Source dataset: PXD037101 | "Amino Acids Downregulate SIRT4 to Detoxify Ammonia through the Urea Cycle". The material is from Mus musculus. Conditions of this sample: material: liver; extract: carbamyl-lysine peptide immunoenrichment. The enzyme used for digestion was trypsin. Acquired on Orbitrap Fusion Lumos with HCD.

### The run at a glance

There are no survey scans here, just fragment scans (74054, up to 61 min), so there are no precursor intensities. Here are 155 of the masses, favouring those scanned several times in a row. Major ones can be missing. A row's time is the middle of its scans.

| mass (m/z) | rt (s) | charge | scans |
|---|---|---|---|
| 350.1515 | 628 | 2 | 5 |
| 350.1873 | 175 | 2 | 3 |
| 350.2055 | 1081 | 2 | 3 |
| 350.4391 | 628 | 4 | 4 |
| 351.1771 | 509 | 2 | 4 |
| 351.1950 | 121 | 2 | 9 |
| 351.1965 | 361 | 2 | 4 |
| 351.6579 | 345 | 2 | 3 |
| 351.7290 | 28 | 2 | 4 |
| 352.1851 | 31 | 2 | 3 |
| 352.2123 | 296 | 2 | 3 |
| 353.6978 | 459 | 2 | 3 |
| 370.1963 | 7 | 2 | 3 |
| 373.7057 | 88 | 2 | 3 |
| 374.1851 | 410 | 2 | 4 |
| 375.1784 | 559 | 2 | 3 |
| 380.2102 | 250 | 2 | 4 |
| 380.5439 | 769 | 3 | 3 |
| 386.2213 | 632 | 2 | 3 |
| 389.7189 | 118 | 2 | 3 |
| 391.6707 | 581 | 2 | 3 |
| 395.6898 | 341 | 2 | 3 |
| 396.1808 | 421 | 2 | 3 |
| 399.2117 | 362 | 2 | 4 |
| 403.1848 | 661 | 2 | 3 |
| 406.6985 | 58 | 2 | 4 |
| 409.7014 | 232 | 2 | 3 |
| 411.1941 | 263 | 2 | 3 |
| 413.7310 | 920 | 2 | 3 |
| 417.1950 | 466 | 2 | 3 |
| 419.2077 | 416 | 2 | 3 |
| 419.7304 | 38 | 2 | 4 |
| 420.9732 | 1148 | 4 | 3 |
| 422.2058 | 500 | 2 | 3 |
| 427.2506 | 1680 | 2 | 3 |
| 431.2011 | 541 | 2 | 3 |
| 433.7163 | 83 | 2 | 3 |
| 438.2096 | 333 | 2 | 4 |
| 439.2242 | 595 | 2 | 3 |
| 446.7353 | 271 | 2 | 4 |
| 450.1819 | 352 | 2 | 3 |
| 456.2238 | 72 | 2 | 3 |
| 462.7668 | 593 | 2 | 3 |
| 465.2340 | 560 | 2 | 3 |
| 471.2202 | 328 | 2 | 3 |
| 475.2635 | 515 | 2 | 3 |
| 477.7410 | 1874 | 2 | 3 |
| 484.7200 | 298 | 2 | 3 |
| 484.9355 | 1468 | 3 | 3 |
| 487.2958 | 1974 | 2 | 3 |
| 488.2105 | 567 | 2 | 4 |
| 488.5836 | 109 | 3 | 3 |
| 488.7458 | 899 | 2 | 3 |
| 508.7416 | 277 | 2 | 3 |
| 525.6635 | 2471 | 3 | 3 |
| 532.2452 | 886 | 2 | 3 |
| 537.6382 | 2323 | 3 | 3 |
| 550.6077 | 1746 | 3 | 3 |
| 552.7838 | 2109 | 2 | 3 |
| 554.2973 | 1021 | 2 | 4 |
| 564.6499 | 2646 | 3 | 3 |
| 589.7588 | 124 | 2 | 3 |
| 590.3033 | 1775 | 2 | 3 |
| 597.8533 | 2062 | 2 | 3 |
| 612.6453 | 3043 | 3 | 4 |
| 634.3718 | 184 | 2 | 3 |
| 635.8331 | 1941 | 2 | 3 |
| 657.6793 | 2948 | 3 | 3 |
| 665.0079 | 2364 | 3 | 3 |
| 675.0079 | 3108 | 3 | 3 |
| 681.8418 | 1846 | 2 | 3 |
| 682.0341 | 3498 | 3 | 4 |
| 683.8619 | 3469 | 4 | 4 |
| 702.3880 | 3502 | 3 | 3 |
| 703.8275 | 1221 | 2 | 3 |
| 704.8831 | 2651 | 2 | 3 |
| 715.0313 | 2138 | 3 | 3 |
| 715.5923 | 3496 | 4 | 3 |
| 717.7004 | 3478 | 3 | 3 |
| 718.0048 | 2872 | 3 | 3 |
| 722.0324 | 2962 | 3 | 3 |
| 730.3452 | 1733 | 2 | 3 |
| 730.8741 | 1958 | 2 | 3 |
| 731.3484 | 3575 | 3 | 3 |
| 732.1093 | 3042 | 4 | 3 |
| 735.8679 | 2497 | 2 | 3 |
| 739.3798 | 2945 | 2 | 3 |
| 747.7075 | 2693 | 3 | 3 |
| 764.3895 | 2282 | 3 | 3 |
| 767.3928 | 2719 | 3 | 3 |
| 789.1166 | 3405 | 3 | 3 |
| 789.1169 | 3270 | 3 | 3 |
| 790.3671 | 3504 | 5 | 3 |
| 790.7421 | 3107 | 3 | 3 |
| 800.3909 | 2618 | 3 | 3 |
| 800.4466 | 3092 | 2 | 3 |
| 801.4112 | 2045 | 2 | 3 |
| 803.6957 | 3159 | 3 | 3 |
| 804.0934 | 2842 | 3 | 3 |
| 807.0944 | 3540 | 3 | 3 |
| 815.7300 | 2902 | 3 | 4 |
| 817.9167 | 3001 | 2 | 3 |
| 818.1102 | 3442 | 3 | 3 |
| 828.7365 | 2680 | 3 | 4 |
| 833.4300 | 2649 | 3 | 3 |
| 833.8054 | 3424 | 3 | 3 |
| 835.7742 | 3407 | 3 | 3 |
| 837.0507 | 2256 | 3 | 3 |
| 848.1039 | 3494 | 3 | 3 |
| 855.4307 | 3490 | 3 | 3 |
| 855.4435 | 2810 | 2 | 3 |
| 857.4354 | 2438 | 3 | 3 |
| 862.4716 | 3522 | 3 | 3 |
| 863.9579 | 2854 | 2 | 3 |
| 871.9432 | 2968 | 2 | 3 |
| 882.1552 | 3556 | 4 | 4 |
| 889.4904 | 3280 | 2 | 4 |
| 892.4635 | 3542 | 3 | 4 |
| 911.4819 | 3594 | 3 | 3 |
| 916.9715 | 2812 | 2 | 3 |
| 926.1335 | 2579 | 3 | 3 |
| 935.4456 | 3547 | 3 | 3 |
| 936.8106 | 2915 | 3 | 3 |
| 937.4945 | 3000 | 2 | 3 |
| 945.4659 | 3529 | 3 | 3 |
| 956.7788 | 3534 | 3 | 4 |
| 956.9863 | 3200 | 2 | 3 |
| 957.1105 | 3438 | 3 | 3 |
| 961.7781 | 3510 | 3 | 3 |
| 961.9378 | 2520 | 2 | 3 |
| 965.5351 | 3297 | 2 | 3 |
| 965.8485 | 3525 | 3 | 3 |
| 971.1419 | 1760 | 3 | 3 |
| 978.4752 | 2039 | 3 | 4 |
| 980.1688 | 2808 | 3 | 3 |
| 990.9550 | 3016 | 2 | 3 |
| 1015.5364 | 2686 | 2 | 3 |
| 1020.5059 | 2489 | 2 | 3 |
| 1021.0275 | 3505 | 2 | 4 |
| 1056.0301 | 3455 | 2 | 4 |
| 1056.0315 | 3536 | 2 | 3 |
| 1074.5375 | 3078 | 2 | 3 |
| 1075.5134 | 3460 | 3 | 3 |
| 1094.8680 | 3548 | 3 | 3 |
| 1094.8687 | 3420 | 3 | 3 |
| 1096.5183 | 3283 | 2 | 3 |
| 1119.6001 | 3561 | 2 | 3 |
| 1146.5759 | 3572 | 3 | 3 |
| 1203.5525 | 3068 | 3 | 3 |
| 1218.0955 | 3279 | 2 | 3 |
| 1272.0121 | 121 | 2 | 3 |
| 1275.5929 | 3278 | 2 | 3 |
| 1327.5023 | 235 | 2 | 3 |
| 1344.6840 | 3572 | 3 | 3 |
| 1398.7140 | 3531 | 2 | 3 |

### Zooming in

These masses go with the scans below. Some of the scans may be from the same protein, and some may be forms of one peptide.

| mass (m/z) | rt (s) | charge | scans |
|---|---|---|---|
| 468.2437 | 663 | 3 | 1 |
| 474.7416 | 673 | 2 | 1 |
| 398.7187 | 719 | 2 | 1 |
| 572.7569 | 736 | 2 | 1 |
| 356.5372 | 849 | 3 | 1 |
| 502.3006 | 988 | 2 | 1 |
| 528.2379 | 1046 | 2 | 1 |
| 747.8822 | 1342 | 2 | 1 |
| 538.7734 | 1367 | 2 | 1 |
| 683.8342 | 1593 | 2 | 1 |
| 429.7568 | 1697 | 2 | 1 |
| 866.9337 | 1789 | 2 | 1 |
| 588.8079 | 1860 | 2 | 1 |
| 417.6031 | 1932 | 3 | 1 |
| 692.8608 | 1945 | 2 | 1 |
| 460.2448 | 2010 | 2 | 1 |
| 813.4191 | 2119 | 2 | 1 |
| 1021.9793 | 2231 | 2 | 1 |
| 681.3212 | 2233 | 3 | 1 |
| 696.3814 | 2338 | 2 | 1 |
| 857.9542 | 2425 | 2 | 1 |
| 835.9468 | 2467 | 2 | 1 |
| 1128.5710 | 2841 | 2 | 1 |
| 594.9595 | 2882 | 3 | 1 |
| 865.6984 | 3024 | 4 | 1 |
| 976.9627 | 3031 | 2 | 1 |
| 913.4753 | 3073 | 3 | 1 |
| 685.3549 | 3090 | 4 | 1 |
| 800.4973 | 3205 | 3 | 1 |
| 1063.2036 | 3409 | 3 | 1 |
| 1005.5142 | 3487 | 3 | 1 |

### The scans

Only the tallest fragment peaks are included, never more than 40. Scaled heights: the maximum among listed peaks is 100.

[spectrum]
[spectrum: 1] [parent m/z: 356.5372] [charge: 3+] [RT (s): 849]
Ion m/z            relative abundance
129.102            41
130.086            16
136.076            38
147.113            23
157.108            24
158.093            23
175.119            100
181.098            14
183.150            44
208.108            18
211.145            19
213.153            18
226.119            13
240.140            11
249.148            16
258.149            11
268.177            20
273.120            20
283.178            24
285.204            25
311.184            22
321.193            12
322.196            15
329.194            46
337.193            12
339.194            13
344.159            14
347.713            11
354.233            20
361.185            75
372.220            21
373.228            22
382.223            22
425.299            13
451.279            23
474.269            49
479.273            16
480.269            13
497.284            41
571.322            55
Explained peaks: 175.119 (y1); 361.185 (y3); 181.098 (y3^2+); 474.269 (y4); 571.322 (y5); 285.204 (b2); 497.284 (b4); 249.148 (b4^2+); 157.108 (y1-H2O); 158.093 (y1-NH3); 273.120 (y2-NH3); 344.159 (y3-NH3); 268.177 (b2-NH3); 479.273 (b4-H2O); 240.140 (b4-H2O^2+); 183.150 (internal-PL-CO); 211.145 (internal-PL)
Best match: RKPDPLADR, high, 99%
Source protein: Solute carrier family 35 (UDP-N-acetylglucosamine (UDP-GlcNAc) transporter), member 3 (Slc35a3, E9Q3V2)

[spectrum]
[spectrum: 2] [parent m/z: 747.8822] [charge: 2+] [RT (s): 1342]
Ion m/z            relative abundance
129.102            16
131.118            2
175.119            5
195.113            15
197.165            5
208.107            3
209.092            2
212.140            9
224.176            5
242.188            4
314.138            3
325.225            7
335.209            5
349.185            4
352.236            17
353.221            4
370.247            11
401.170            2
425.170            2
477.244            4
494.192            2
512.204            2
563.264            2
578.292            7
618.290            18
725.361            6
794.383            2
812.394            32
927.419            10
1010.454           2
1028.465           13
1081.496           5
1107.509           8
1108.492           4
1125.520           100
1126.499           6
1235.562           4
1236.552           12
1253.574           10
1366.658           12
Explained peaks: 175.119 (y1); 349.185 (y3); 477.244 (y4); 578.292 (y5); 725.361 (y6); 812.394 (y7); 927.419 (y8); 1028.465 (y9); 1125.520 (y10); 563.264 (y10^2+); 1253.574 (y11); 1366.658 (y12); 242.188 (b2); 370.247 (b3); 794.383 (y7-H2O); 1010.454 (y9-H2O); 1107.509 (y10-H2O); 1108.492 (y10-NH3); 1235.562 (y11-H2O); 1236.552 (y11-NH3); 618.290 (y11-H2O^2+); 224.176 (b2-H2O); 352.236 (b3-H2O); 353.221 (b3-NH3); 314.138 (internal-PTD); 401.170 (internal-PTDS)
Best match: KLQPTDSFTQSSR, high, 99%
Source protein: Phenazine biosynthesis-like domain-containing protein 1 (Pbld1, Q9DCG6)

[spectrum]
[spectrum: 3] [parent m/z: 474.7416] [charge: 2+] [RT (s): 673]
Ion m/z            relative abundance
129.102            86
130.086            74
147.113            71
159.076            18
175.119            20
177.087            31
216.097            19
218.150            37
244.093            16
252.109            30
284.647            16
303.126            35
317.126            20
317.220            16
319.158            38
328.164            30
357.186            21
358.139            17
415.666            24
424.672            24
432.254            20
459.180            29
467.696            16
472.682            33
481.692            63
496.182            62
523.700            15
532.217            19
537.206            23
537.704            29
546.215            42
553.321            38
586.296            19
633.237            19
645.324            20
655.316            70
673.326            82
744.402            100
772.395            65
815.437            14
Explained peaks: 177.087 (y2); 357.186 (b3); 586.296 (b5); 673.326 (b6); 772.395 (b7); 159.076 (y2-H2O); 284.647 (b5-H2O^2+); 655.316 (b6-H2O); 328.164 (b6-H2O^2+); 744.402 (a7)
Best match: RAEQTSVAS, high, 98%
Source protein: Large ribosomal subunit protein mL44 (Mrpl44, Q9CY73)

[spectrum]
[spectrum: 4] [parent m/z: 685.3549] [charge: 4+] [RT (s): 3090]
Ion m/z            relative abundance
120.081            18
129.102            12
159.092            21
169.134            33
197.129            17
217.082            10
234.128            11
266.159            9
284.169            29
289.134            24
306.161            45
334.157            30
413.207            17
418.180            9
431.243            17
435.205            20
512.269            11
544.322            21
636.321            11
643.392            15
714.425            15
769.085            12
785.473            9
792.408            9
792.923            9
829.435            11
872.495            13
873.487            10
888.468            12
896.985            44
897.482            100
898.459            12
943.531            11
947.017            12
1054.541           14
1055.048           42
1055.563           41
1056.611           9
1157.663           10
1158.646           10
Explained peaks: 284.169 (y2); 431.243 (y3); 544.322 (y4); 643.392 (y5); 714.425 (y6); 785.473 (y7); 872.495 (y8); 943.531 (y9); 1056.611 (y10); 1157.663 (y11); 896.985 (y17^2+); 1054.541 (y20^2+); 334.157 (b2); 435.205 (b3); 898.459 (b16^2+); 129.102 (y1-H2O); 266.159 (y2-H2O); 888.468 (y17-NH3^2+); 306.161 (a2); 169.134 (internal-PV-CO); 197.129 (internal-PV); 217.082 (internal-SE); 512.269 (internal-PVSEV); 120.081 (Imm-F); 159.092 (Imm-W)
Best match: WFTPVSEVPLC[Carbamidomethyl]GHATLASAAVLFHK, fairly high, 90%
Source protein: Phenazine biosynthesis-like domain-containing protein 1 (Pbld1, Q9DCG6)

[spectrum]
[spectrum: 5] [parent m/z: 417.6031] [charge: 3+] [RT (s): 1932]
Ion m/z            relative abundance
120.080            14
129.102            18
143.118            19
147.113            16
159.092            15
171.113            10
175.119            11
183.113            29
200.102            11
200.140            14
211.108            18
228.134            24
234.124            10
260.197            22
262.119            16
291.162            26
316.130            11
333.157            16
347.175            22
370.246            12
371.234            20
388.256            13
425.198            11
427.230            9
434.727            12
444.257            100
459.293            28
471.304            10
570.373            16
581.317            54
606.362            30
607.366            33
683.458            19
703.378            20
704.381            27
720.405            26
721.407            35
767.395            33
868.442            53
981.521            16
Explained peaks: 175.119 (y1); 471.304 (y4); 570.373 (y5); 683.458 (y6)
Best match: LQVNILVKPAR, fairly high, 90%
Source protein: Platelet glycoprotein 4 (Cd36, Q08857)
Probable co-eluting peptide: VGIITWHPTAR (3+, m/z 417.57): 444.257 (y4); 581.317 (y5); 767.395 (y6); 868.442 (y7); 981.521 (y8)

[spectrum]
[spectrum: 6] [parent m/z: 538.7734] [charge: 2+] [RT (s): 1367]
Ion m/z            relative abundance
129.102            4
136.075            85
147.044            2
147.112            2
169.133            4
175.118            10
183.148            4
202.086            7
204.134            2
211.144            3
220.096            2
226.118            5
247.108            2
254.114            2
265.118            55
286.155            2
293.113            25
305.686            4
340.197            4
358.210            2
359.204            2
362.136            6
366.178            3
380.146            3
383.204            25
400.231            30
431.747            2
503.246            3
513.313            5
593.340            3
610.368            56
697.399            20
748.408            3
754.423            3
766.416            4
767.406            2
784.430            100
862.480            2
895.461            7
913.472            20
Explained peaks: 175.118 (y1); 400.231 (y3); 513.313 (y4); 610.368 (y5); 305.686 (y5^2+); 697.399 (y6); 784.430 (y7); 913.472 (y8); 293.113 (b2); 380.146 (b3); 383.204 (y3-NH3); 593.340 (y5-NH3); 340.197 (y6-H2O^2+); 766.416 (y7-H2O); 767.406 (y7-NH3); 895.461 (y8-H2O); 362.136 (b3-H2O); 265.118 (a2); 183.148 (internal-PL-CO); 211.144 (internal-PL); 226.118 (internal-PQ); 136.075 (Imm-Y)
Best match: YESSPLPQR, high, 99%
Source protein: Transmembrane protein 126A (Tmem126a, Q9D8Y1)

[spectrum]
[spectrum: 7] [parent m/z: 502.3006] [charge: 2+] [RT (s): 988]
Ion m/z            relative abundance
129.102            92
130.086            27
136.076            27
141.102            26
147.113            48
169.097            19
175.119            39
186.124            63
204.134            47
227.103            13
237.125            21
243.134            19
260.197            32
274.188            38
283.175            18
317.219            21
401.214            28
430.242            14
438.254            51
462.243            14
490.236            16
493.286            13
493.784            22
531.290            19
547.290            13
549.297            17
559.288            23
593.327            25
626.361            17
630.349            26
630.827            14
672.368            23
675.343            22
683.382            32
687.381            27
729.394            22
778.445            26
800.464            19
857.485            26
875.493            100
Explained peaks: 147.113 (y1); 204.134 (y2); 317.219 (y3); 593.327 (y5); 778.445 (y6); 875.493 (y7); 438.254 (y7^2+); 687.381 (b5); 800.464 (b6); 857.485 (b7); 129.102 (y1-H2O); 130.086 (y1-NH3); 186.124 (y2-H2O); 493.784 (precursor-NH3^2+); 430.242 (internal-PK[Carbamidomethyl]F); 559.288 (internal-PK[Carbamidomethyl]FE); 672.368 (internal-PK[Carbamidomethyl]FEL); 729.394 (internal-PK[Carbamidomethyl]FELG)
Best match: KPK[Carbamidomethyl]FELGK, medium, 75%; alternatively another sequence or form, very low, 25%
Source protein: Small ribosomal subunit protein eS1 (Rps3a, P97351), if the peptide is right

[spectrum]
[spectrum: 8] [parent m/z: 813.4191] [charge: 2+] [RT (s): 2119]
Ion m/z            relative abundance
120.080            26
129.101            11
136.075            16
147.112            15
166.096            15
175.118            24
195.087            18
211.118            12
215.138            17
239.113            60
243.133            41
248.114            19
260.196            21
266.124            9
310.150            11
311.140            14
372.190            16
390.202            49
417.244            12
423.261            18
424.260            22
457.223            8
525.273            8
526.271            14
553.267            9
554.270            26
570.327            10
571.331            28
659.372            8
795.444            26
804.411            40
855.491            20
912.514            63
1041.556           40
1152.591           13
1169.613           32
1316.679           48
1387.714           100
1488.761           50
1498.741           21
Explained peaks: 175.118 (y1); 417.244 (y3); 659.372 (y5); 855.491 (y7); 912.514 (y8); 1041.556 (y9); 1169.613 (y10); 1316.679 (y11); 1387.714 (y12); 1488.761 (y13); 239.113 (b2); 310.150 (b3); 457.223 (b4); 1152.591 (y10-NH3); 211.118 (a2); 804.411 (precursor-H2O^2+); 215.138 (internal-LE-CO); 243.133 (internal-LE); 120.080 (Imm-F)
Best match: HTAFQEGPVLELER, high, 99%
Source protein: Corrinoid adenosyltransferase MMAB (Mmab, Q9D273)

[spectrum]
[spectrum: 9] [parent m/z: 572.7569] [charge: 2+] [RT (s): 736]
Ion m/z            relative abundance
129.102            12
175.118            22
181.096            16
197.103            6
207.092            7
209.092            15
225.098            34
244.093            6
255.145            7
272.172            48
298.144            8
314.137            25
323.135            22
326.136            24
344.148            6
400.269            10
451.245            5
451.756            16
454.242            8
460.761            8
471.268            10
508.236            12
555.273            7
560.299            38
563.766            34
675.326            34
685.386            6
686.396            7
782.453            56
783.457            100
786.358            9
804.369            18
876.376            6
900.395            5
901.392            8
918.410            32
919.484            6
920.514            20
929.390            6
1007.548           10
Explained peaks: 175.118 (y1); 272.172 (y2); 400.269 (y3); 560.299 (y4); 675.326 (y5); 804.369 (y6); 918.410 (y7); 508.236 (y8^2+); 255.145 (y2-NH3); 786.358 (y6-H2O); 900.395 (y7-H2O); 901.392 (y7-NH3); 209.092 (b2-H2O); 323.135 (b3-H2O)
Best match: EPNEDC[Carbamidomethyl]KPR, high, 99%
Source protein: Catenin delta-1 (Ctnnd1, P30999)

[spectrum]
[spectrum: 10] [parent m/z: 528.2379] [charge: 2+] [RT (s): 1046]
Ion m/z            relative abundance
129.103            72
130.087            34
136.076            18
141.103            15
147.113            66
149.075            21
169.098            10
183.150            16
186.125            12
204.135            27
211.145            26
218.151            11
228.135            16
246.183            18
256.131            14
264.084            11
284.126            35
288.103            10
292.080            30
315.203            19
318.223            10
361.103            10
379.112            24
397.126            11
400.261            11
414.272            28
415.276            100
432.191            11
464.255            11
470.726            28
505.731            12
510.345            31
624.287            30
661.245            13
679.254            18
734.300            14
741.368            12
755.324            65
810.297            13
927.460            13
Explained peaks: 147.113 (y1); 246.183 (y2); 464.255 (y4); 624.287 (y5); 755.324 (y6); 470.726 (y7^2+); 432.191 (b3); 679.254 (b5); 810.297 (b6); 129.103 (y1-H2O); 130.087 (y1-NH3); 284.126 (b2-NH3); 288.103 (b4-NH3^2+); 661.245 (b5-H2O); 361.103 (internal-MC[Carbamidomethyl]S-H2O); 379.112 (internal-MC[Carbamidomethyl]S)
Best match: DK[Carbamidomethyl]MC[Carbamidomethyl]SMVK, medium, 70%; alternatively another sequence or form, very low, 30%
Source protein: Small ribosomal subunit protein eS1 (Rps3a, P97351), if the peptide is right

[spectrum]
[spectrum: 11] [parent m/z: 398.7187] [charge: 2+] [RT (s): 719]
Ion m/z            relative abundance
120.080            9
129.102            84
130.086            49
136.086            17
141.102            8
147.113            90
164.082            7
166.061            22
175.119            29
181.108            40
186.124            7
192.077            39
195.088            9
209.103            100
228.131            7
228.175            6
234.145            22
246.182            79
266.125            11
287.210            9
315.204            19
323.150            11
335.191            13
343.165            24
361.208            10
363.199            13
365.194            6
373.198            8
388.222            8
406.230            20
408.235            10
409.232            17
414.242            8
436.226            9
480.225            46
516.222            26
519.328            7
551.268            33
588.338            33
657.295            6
Explained peaks: 147.113 (y1); 246.182 (y2); 361.208 (y3); 588.338 (y6); 363.199 (y7^2+); 209.103 (b2); 266.125 (b3); 323.150 (b4); 436.226 (b5); 551.268 (b6); 129.102 (y1-H2O); 130.086 (y1-NH3); 181.108 (a2); 408.235 (a5); 195.088 (internal-HG); 365.194 (internal-HGGI)
Best match: AHGGIDVK, high, 99%
Source protein: Putative phospholipase B-like 2 (Plbd2, Q3TCN2)

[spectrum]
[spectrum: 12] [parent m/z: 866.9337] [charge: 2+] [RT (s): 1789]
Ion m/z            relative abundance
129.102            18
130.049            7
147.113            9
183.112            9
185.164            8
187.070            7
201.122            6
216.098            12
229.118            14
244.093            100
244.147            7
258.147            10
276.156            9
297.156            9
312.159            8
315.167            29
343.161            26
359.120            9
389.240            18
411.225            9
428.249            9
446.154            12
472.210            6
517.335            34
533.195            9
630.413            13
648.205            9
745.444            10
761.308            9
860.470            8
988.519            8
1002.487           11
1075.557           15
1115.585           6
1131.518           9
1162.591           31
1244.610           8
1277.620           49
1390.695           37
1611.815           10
Explained peaks: 147.113 (y1); 276.156 (y2); 389.240 (y3); 517.335 (y4); 630.413 (y5); 745.444 (y6); 860.470 (y7); 988.519 (y8); 1075.557 (y9); 1162.591 (y10); 1277.620 (y11); 1390.695 (y12); 244.093 (b3); 343.161 (b4); 129.102 (y1-H2O); 258.147 (y2-H2O); 216.098 (a3); 315.167 (a4); 187.070 (internal-GE); 201.122 (internal-EV-CO); 229.118 (internal-EV); 359.120 (internal-QDD); 446.154 (internal-SQDD)
Best match: GGEVLDSSQDDIKLEK, high, 99%
Source protein: ATP-dependent clpX-like chaperone, mitochondrial (Clpx, Q9JHS4)

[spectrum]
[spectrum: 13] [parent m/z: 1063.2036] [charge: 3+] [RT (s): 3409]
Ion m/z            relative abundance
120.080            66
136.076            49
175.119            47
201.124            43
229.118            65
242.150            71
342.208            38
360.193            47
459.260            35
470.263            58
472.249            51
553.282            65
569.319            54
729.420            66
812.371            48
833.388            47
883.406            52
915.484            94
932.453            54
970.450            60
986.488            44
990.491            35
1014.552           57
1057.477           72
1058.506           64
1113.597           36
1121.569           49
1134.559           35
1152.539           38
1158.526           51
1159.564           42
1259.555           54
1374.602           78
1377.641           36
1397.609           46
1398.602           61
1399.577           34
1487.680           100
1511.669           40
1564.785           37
Explained peaks: 175.119 (y1); 553.282 (y5); 812.371 (y7); 883.406 (y8); 970.450 (y9); 1057.477 (y10); 1158.526 (y11); 1259.555 (y12); 1374.602 (y13); 1487.680 (y14); 229.118 (b2); 342.208 (b3); 470.263 (b4); 569.319 (b5); 201.124 (a2); 242.150 (internal-LQ); 360.193 (internal-PVY); 459.260 (internal-PVYV); 120.080 (Imm-F); 136.076 (Imm-Y)
Best match: DILQVLADVFGAPVYVIDTTSSAC[Carbamidomethyl]VGSAYR, fairly high, 90%
Source protein: Xylulose kinase (Xylb, Q3TNA1)

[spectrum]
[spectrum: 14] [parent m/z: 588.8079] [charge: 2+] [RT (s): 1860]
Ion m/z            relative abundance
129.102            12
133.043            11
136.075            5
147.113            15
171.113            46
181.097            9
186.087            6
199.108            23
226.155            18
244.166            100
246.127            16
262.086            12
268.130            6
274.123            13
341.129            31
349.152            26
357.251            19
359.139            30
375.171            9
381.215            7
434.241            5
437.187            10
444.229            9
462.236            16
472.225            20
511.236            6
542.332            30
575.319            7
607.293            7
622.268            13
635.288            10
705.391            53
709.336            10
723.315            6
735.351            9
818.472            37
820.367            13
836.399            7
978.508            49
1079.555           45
Explained peaks: no ion series assigned
Best match: not identified

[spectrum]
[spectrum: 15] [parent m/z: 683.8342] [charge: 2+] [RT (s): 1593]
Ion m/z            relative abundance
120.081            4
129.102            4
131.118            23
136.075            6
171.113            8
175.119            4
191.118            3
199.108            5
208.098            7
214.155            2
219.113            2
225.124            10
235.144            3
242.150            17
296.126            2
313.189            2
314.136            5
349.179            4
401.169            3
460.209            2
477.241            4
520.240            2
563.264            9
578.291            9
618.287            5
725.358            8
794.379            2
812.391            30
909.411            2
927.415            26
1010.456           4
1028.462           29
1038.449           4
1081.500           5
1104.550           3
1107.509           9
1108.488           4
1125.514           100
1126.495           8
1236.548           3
Relative to scan 2, this peptide measures about 128.10 Da lighter. The peaks in common include scan 2's y4, y5, y6, y7, y8, y9, y10 and y10^2+. Moved by the same mass: that scan's b3 to 242.150 (b2 here).
Explained peaks: 175.119 (y1); 349.179 (y3); 477.241 (y4); 578.291 (y5); 725.358 (y6); 812.391 (y7); 927.415 (y8); 1028.462 (y9); 1125.514 (y10); 563.264 (y10^2+); 242.150 (b2); 460.209 (y4-NH3); 794.379 (y7-H2O); 909.411 (y8-H2O); 1010.456 (y9-H2O); 1107.509 (y10-H2O); 1108.488 (y10-NH3); 1236.548 (y11-NH3); 618.287 (y11-H2O^2+); 225.124 (b2-NH3); 214.155 (a2); 171.113 (internal-PT-CO); 199.108 (internal-PT); 296.126 (internal-PTD-H2O); 314.136 (internal-PTD); 401.169 (internal-PTDS); 120.081 (Imm-F)
Best match: LQPTDSFTQSSR, high, 99%
Source protein: Phenazine biosynthesis-like domain-containing protein 1 (Pbld1, Q9DCG6)

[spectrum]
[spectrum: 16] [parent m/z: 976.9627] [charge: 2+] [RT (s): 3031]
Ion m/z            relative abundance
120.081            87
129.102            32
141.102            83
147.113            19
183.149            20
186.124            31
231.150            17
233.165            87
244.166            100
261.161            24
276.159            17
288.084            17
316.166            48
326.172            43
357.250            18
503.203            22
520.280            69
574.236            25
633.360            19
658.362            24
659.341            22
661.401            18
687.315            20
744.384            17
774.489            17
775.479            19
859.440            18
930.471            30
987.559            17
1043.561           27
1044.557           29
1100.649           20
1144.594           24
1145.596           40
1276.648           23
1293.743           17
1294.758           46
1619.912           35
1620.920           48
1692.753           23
Explained peaks: no ion series assigned
Best match: no confident match

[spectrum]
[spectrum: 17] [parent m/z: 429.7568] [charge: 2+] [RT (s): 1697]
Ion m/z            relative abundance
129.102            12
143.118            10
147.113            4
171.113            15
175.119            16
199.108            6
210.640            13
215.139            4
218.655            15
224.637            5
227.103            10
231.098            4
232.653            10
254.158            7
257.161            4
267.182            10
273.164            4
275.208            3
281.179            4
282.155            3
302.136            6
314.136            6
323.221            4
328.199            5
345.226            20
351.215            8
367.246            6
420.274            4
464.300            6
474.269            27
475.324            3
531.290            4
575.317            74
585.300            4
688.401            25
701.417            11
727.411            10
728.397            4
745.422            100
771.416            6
Explained peaks: 175.119 (y1); 345.226 (y3); 474.269 (y4); 575.317 (y5); 688.401 (y6); 745.422 (y7); 171.113 (b2); 257.161 (y2-NH3); 328.199 (y3-NH3); 727.411 (y7-H2O); 728.397 (y7-NH3); 143.118 (a2); 215.139 (internal-LT); 231.098 (internal-TE); 302.136 (internal-TEA)
Best match: LGLTEAVR, high, 99%
Source protein: Solute carrier family 35 (UDP-N-acetylglucosamine (UDP-GlcNAc) transporter), member 3 (Slc35a3, E9Q3V2)

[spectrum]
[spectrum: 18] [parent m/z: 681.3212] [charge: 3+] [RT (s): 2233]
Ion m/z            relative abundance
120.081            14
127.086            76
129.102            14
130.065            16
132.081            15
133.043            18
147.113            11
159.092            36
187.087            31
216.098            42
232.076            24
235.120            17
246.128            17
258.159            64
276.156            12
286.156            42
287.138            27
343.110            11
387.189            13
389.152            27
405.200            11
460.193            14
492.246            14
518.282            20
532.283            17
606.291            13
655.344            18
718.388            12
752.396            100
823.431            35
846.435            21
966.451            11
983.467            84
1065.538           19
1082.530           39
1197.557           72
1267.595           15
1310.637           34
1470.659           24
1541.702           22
Explained peaks: 147.113 (y1); 276.156 (y2); 405.200 (y3); 518.282 (y4); 655.344 (y5); 752.396 (y6); 823.431 (y7); 983.467 (y8); 1082.530 (y9); 1197.557 (y10); 1310.637 (y11); 1470.659 (y12); 1541.702 (y13); 286.156 (b2); 129.102 (y1-H2O); 387.189 (y3-H2O); 966.451 (y8-NH3); 258.159 (a2); 216.098 (internal-SQ); 232.076 (internal-AC[Carbamidomethyl]); 235.120 (internal-PH); 389.152 (internal-C[Carbamidomethyl]LD); 606.291 (internal-PHLEE); 133.043 (Imm-C(cam)); 159.092 (Imm-W)
Best match: VWSQAC[Carbamidomethyl]LDVC[Carbamidomethyl]APHLEEK, high, 99%
Source protein: Xylulose kinase (Xylb, Q3TNA1)

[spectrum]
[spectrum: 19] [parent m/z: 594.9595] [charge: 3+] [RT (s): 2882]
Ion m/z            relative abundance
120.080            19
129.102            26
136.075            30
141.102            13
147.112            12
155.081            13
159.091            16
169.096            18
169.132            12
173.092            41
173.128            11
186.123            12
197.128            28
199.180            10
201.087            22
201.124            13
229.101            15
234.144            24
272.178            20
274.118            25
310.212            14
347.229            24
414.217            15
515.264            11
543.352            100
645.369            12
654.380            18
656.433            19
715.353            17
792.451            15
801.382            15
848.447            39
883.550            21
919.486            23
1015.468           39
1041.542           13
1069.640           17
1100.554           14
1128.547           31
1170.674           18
Explained peaks: 848.447 (y7); 919.486 (y8); 1015.468 (b8-NH3); 274.118 (a2); 120.080 (Imm-F); 136.075 (Imm-Y); 159.091 (Imm-W)
Best match: DWYDVK[Carbamidomethyl]APAMFNIR, very low, 35%; alternatively another sequence or form, medium, 65%
Source protein: Small ribosomal subunit protein eS1 (Rps3a, P97351), if the peptide is right

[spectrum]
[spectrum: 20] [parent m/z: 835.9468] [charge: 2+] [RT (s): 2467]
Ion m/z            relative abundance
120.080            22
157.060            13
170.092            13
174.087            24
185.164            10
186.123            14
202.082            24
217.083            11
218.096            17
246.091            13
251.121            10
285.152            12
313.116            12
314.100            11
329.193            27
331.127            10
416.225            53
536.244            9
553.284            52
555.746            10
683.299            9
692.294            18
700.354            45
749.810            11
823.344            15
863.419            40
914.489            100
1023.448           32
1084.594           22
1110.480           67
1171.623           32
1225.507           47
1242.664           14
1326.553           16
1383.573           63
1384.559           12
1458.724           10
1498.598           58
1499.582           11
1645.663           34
Explained peaks: 914.489 (y8); 1084.594 (y10); 1171.623 (y11); 1242.664 (y12); 185.164 (a2)
Best match: VLDTASGLPAQGLC[Carbamidomethyl]LR, fairly high, 90%
Source protein: 5-hydroxyisourate hydrolase (Urah, Q9CRB3)

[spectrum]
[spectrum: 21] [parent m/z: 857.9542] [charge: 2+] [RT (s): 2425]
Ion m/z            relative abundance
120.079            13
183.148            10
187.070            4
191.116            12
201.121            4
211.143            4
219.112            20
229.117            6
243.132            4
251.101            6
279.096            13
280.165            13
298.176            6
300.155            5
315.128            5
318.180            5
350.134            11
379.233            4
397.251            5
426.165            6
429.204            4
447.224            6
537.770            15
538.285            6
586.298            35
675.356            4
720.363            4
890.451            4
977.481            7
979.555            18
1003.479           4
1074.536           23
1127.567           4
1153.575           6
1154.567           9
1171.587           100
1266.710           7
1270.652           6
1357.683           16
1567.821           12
Explained peaks: 397.251 (y3); 979.555 (y9); 1266.710 (y12); 279.096 (b2); 350.134 (b3); 251.101 (a2)
Best match: DYAVSTVPVADSLHLK, fairly high, 90%
Source protein: N(G),N(G)-dimethylarginine dimethylaminohydrolase 1 (Ddah1, Q9CWS0)
Probable co-eluting peptide: FAVELEGEQPISVPPSTNHTVYR (3+, m/z 857.43): 219.112 (b2); 318.180 (b3); 447.224 (b4); 675.356 (y5); 890.451 (y7); 977.481 (y8); 1074.536 (y9); 1171.587 (y10); 1270.652 (y11); 1357.683 (y12); 1567.821 (y14)

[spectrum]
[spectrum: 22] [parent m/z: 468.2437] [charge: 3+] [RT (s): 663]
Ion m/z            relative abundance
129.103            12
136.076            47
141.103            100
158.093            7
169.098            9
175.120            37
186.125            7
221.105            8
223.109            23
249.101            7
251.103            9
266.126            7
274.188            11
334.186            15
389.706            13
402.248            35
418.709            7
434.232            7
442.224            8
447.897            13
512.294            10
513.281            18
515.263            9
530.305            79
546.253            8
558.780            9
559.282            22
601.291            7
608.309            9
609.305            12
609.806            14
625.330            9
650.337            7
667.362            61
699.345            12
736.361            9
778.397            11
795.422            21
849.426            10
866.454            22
Explained peaks: 175.120 (y1); 274.188 (y2); 402.248 (y3); 530.305 (y4); 667.362 (y5); 334.186 (y5^2+); 795.422 (y6); 866.454 (y7); 515.263 (y8^2+); 558.780 (y9^2+); 609.305 (y10^2+); 608.309 (b5); 736.361 (b6); 158.093 (y1-NH3); 512.294 (y4-H2O); 513.281 (y4-NH3); 650.337 (y5-NH3); 778.397 (y6-NH3); 389.706 (y6-NH3^2+); 849.426 (y7-NH3); 223.109 (internal-SY-CO); 251.103 (internal-SY); 266.126 (internal-QH); 136.076 (Imm-Y); 609.806 (y10^2+ M+1)
Best match: K[Carbamidomethyl]TSYAQHQQVR, medium, 75%; alternatively [Carbamidomethyl]-KTSYAQHQQVR, very low, 15%
Localization is not certain.
Source protein: Small ribosomal subunit protein eS1 (Rps3a, P97351)

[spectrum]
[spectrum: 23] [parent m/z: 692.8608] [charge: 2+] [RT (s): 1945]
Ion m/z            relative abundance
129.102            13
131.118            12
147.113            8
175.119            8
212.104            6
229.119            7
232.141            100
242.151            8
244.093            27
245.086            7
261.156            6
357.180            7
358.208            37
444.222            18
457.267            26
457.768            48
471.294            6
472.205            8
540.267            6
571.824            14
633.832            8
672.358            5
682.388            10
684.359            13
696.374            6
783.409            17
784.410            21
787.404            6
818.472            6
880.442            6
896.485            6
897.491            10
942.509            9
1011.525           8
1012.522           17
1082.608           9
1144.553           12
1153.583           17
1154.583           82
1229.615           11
Explained peaks: 175.119 (y1); 232.141 (y2); 444.222 (y4); 457.267 (y8^2+); 244.093 (b3); 357.180 (b4); 472.205 (b5); 1153.583 (b11); 696.374 (y6-NH3); 783.409 (y7-NH3); 1011.525 (y9-NH3); 229.119 (internal-LD)
Best match: GGELDISLRPDGR, high, 99%
Source protein: Phenazine biosynthesis-like domain-containing protein 1 (Pbld1, Q9DCG6)

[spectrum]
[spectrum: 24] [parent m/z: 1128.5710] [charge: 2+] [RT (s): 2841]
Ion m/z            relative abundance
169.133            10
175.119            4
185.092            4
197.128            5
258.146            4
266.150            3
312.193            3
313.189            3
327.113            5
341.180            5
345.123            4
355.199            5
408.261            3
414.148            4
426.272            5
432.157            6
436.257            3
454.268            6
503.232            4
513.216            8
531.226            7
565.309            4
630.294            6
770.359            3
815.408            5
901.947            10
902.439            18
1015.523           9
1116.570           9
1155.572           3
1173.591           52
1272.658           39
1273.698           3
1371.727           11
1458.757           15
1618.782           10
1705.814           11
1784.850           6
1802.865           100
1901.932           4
Explained peaks: 175.119 (y1); 565.309 (y4); 815.408 (y6); 902.439 (y7); 1015.523 (y8); 1116.570 (y9); 1173.591 (y10); 1272.658 (y11); 1371.727 (y12); 1458.757 (y13); 1618.782 (y14); 1705.814 (y15); 1802.865 (y16); 901.947 (y16^2+); 1901.932 (y17); 258.146 (b3); 355.199 (b4); 454.268 (b5); 1155.572 (y10-H2O); 1784.850 (y16-H2O); 436.257 (b5-H2O); 426.272 (a5); 169.133 (internal-PV-CO); 185.092 (internal-SP); 197.128 (internal-PV); 327.113 (internal-PSC[Carbamidomethyl]-H2O); 341.180 (internal-GSPV); 345.123 (internal-PSC[Carbamidomethyl]); 432.157 (internal-PSC[Carbamidomethyl]S); 531.226 (internal-PSC[Carbamidomethyl]SV); 630.294 (internal-PSC[Carbamidomethyl]SVV)
Best match: LGSPVPSC[Carbamidomethyl]SVVGTISSYYVQR, high, 99%
Source protein: Xylulose kinase (Xylb, Q3TNA1)

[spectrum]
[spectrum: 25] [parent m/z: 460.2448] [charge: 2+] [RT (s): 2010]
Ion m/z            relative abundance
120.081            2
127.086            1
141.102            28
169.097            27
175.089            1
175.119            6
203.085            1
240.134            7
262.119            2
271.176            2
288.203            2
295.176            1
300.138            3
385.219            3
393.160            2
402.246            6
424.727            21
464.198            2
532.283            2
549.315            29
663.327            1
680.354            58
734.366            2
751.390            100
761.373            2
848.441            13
Explained peaks: 175.119 (y1); 288.203 (y2); 402.246 (y3); 549.315 (y4); 680.354 (y5); 751.390 (y6); 848.441 (y7); 424.727 (y7^2+); 169.097 (b2); 240.134 (b3); 271.176 (y2-NH3); 385.219 (y3-NH3); 532.283 (y4-NH3); 663.327 (y5-NH3); 734.366 (y6-NH3); 141.102 (a2); 175.089 (internal-AM-CO); 203.085 (internal-AM); 262.119 (internal-FN); 300.138 (internal-PAM); 393.160 (internal-MFN); 464.198 (internal-AMFN); 120.081 (Imm-F)
Best match: APAMFNIR, high, 99%
Source protein: Small ribosomal subunit protein eS1 (Rps3a, P97351)

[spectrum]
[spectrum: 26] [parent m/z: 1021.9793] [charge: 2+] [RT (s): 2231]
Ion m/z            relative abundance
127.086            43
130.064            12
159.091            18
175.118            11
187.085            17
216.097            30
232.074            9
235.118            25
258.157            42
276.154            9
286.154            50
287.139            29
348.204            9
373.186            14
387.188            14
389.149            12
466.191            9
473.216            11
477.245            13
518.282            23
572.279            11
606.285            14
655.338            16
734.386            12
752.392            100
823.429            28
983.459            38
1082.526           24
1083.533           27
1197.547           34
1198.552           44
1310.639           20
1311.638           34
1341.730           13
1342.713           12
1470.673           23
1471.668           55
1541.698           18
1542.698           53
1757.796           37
Explained peaks: 276.154 (y2); 518.282 (y4); 655.338 (y5); 752.392 (y6); 823.429 (y7); 983.459 (y8); 1082.526 (y9); 1197.547 (y10); 1310.639 (y11); 1470.673 (y12); 1541.698 (y13); 286.154 (b2); 373.186 (b3); 572.279 (b5); 387.188 (y3-H2O); 734.386 (y6-H2O); 258.157 (a2); 216.097 (internal-SQ); 232.074 (internal-AC[Carbamidomethyl]); 235.118 (internal-PH); 348.204 (internal-PHL); 389.149 (internal-C[Carbamidomethyl]LD); 473.216 (internal-WSQA); 477.245 (internal-PHLE); 606.285 (internal-PHLEE); 159.091 (Imm-W); 1083.533 (y9 M+1); 1198.552 (y10 M+1); 1311.638 (y11 M+1); 1471.668 (y12 M+1); 1542.698 (y13 M+1)
Best match: VWSQAC[Carbamidomethyl]LDVC[Carbamidomethyl]APHLEEK with an M+1 precursor, high, 99%
Source protein: Xylulose kinase (Xylb, Q3TNA1)

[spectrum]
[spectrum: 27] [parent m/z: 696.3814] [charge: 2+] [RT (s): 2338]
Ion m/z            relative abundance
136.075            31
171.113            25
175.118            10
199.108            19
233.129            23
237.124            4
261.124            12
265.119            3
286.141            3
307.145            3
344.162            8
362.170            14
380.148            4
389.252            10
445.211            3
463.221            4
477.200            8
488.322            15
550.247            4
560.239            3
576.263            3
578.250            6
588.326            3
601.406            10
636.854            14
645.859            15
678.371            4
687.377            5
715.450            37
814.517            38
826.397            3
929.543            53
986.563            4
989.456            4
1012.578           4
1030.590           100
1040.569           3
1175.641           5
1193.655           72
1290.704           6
Explained peaks: 175.118 (y1); 389.252 (y3); 488.322 (y4); 601.406 (y5); 715.450 (y6); 814.517 (y7); 929.543 (y8); 1030.590 (y9); 1193.655 (y10); 1290.704 (y11); 645.859 (y11^2+); 199.108 (b2); 362.170 (b3); 463.221 (b4); 578.250 (b5); 1012.578 (y9-H2O); 1175.641 (y10-H2O); 588.326 (y10-H2O^2+); 636.854 (y11-H2O^2+); 344.162 (b3-H2O); 445.211 (b4-H2O); 560.239 (b5-H2O); 171.113 (a2); 687.377 (precursor-H2O^2+); 233.129 (internal-PY-CO); 237.124 (internal-YT-CO); 261.124 (internal-PY); 265.119 (internal-YT); 380.148 (internal-YTD); 477.200 (internal-PYTD); 136.075 (Imm-Y)
Best match: TPYTDVNIVTIR, high, 99%
Source protein: Isocitrate dehydrogenase [NAD] subunit alpha, mitochondrial (Idh3a, Q9D6R2)

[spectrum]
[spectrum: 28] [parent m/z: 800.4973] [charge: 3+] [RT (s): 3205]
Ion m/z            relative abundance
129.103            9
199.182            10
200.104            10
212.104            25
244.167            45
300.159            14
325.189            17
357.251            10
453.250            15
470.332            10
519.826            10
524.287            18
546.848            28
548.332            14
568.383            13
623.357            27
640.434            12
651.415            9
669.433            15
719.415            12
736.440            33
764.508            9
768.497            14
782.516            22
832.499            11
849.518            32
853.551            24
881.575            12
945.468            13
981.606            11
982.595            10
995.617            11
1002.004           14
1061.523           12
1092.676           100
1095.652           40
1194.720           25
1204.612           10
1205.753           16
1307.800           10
Explained peaks: 244.167 (y2); 357.251 (y3); 470.332 (y4); 640.434 (y6); 768.497 (y7); 881.575 (y8); 995.617 (y9); 1092.676 (y10); 546.848 (y10^2+); 1205.753 (y11); 568.383 (b5); 669.433 (b6); 782.516 (b7); 853.551 (b8); 981.606 (b9); 519.826 (b10^2+); 1095.652 (b11); 548.332 (b11^2+); 1194.720 (b12); 1307.800 (b13); 129.103 (y1-H2O); 651.415 (b6-H2O); 764.508 (b7-H2O); 199.182 (a2); 200.104 (internal-AQ); 212.104 (internal-PN); 325.189 (internal-LPN)
Best match: LLGK[Carbamidomethyl]VTIAQGGVLPNIQAVLLPK, very low, 35%; alternatively [Carbamidomethyl]-LLGKVTIAQGGVLPNIQAVLLPK, very low, 35%; alternatively another sequence or form, very low, 30%
Localization is not certain.
Source protein: Histone H2A type 2-A (Hist2h2aa1, Q6GSS7) (or a close relative), if the peptide is right

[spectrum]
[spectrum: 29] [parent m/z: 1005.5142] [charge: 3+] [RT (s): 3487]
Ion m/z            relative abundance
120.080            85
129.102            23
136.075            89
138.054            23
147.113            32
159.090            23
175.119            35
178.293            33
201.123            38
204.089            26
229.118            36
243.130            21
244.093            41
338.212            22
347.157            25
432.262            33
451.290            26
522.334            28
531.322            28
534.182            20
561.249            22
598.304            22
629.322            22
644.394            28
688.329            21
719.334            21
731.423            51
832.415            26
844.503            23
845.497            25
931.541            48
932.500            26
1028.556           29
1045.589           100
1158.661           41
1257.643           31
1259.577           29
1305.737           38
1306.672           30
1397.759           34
Explained peaks: 175.119 (y1); 432.262 (y4); 531.322 (y5); 644.394 (y6); 731.423 (y7); 931.541 (y9); 1045.589 (y10); 1158.661 (y11); 1305.737 (y12); 244.093 (b2); 719.334 (b7); 832.415 (b8); 1028.556 (y10-NH3); 120.080 (Imm-F)
Best match: DQFGLSAILVTDDSDMFINSLSIVASVR with an M+1 precursor, fairly high, 90%
Source protein: Prenylcysteine oxidase 1 (Pcyox1, Q9CQF9)

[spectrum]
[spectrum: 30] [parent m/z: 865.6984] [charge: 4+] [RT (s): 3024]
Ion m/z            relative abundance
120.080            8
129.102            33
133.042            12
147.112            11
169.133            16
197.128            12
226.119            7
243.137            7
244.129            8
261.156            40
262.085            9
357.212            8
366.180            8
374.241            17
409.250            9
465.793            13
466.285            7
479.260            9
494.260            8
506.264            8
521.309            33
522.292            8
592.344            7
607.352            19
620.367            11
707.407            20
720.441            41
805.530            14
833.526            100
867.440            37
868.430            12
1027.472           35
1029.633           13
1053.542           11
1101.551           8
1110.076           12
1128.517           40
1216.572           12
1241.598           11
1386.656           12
Explained peaks: 147.112 (y1); 261.156 (y2); 374.241 (y3); 521.309 (y4); 620.367 (y5); 707.407 (y6); 867.440 (y7); 1027.472 (y8); 1128.517 (y9); 1241.598 (y10); 357.212 (b3); 607.352 (b5); 720.441 (b6); 833.526 (b7); 465.793 (b8^2+); 1029.633 (b9); 1053.542 (b19^2+); 1110.076 (b20^2+); 129.102 (y1-H2O); 244.129 (y2-NH3); 805.530 (a7); 169.133 (internal-PV-CO); 197.128 (internal-PV); 262.085 (internal-TC[Carbamidomethyl]); 366.180 (internal-DHL); 479.260 (internal-DHLL); 120.080 (Imm-F); 133.042 (Imm-C(cam))
Best match: LKDHLLIPVSNSEMEKVDGLLTC[Carbamidomethyl]C[Carbamidomethyl]SVFINK, high, 99%
Source protein: N(G),N(G)-dimethylarginine dimethylaminohydrolase 1 (Ddah1, Q9CWS0)

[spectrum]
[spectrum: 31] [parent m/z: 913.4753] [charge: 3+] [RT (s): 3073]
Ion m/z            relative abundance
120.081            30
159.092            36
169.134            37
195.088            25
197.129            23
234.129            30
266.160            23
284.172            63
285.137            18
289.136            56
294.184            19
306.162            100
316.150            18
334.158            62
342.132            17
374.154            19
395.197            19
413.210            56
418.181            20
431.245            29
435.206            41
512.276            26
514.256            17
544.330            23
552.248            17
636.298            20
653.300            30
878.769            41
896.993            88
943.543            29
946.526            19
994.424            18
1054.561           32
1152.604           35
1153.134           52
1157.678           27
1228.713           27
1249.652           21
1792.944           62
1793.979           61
The same neutral mass as scan 4, in a different charge state and at about the same time. The peaks in common include that scan's b3, y2, y3, y4, y9, y11, y17^2+ and y20^2+.
Explained peaks: 284.172 (y2); 431.245 (y3); 544.330 (y4); 943.543 (y9); 1157.678 (y11); 1228.713 (y12); 896.993 (y17^2+); 946.526 (y18^2+); 1054.561 (y20^2+); 334.158 (b2); 435.206 (b3); 316.150 (b2-H2O); 514.256 (b4-H2O); 306.162 (a2); 169.134 (internal-PV-CO); 195.088 (internal-GH); 197.129 (internal-PV); 285.137 (internal-FH); 413.210 (internal-PVSE); 512.276 (internal-PVSEV); 636.298 (internal-PLC[Carbamidomethyl]GHA); 120.081 (Imm-F); 159.092 (Imm-W)
Best match: WFTPVSEVPLC[Carbamidomethyl]GHATLASAAVLFHK, fairly high, 90%
Source protein: Phenazine biosynthesis-like domain-containing protein 1 (Pbld1, Q9DCG6)

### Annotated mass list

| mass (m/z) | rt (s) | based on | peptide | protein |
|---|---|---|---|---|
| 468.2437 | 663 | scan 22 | K[Carbamidomethyl]TSYAQHQQVR (site uncertain) | Rps3a |
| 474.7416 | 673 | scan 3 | RAEQTSVAS | Mrpl44 |
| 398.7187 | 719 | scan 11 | AHGGIDVK | Plbd2 |
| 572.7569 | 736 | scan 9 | EPNEDC[Carbamidomethyl]KPR | Ctnnd1 |
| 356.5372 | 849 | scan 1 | RKPDPLADR | Slc35a3 |
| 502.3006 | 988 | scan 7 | KPK[Carbamidomethyl]FELGK (uncertain) | Rps3a, if the peptide is right |
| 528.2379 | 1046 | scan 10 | DK[Carbamidomethyl]MC[Carbamidomethyl]SMVK (uncertain) | Rps3a, if the peptide is right |
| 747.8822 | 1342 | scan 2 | KLQPTDSFTQSSR | Pbld1 |
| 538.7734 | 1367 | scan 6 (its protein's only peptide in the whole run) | YESSPLPQR | Tmem126a (rests on one peptide) |
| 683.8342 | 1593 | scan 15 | LQPTDSFTQSSR | Pbld1 |
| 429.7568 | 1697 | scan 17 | LGLTEAVR | Slc35a3 |
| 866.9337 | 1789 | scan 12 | GGEVLDSSQDDIKLEK | Clpx |
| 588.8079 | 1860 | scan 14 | unknown | - |
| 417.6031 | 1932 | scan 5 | LQVNILVKPAR | Cd36 |
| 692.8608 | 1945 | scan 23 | GGELDISLRPDGR | Pbld1 |
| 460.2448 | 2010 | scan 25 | APAMFNIR | Rps3a |
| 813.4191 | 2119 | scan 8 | HTAFQEGPVLELER | Mmab |
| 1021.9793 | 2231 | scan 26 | VWSQAC[Carbamidomethyl]LDVC[Carbamidomethyl]APHLEEK with an M+1 precursor | Xylb |
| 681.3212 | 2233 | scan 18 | VWSQAC[Carbamidomethyl]LDVC[Carbamidomethyl]APHLEEK | Xylb |
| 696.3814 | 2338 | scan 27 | TPYTDVNIVTIR | Idh3a |
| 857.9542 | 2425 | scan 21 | DYAVSTVPVADSLHLK | Ddah1 |
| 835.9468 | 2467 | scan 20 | VLDTASGLPAQGLC[Carbamidomethyl]LR | Urah |
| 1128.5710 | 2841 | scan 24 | LGSPVPSC[Carbamidomethyl]SVVGTISSYYVQR | Xylb |
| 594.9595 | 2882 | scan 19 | DWYDVK[Carbamidomethyl]APAMFNIR (only a guess) | Rps3a, if the peptide is right |
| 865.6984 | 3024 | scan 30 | LKDHLLIPVSNSEMEKVDGLLTC[Carbamidomethyl]C[Carbamidomethyl]SVFINK | Ddah1 |
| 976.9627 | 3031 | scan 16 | unknown | - |
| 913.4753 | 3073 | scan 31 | WFTPVSEVPLC[Carbamidomethyl]GHATLASAAVLFHK | Pbld1 |
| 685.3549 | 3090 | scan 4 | WFTPVSEVPLC[Carbamidomethyl]GHATLASAAVLFHK | Pbld1 |
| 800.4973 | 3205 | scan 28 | LLGK[Carbamidomethyl]VTIAQGGVLPNIQAVLLPK (only a guess) | Hist2h2aa1 (or a close relative), if the peptide is right |
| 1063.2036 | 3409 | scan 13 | DILQVLADVFGAPVYVIDTTSSAC[Carbamidomethyl]VGSAYR | Xylb |
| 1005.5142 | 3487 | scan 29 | DQFGLSAILVTDDSDMFINSLSIVASVR with an M+1 precursor | Pcyox1 |

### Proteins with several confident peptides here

- Scans 1 and 17: 2 peptides of Solute carrier family 35 (UDP-N-acetylglucosamine (UDP-GlcNAc) transporter), member 3 (Slc35a3, E9Q3V2). These scans cover residues 66-74 and 82-89 of its 202 residues.
- Scans 2, 4, 15, 23 and 31: 4 peptides of Phenazine biosynthesis-like domain-containing protein 1 (Pbld1, Q9DCG6). These scans cover residues 52-64, 69-93 and 259-271 of its 288 residues.
- Scans 13, 18, 24 and 26: 3 peptides of Xylulose kinase (Xylb, Q3TNA1). These scans cover residues 243-280 and 462-491 of its 551 residues.
- Scans 21 and 30: 2 peptides of N(G),N(G)-dimethylarginine dimethylaminohydrolase 1 (Ddah1, Q9CWS0). These scans cover residues 160-175 and 252-281 of its 285 residues.
- Scans 22 and 25: 2 peptides of Small ribosomal subunit protein eS1 (Rps3a, P97351). These scans cover residues 35-42 and 152-162 of its 264 residues. Scans 7, 10 and 19 may belong here too.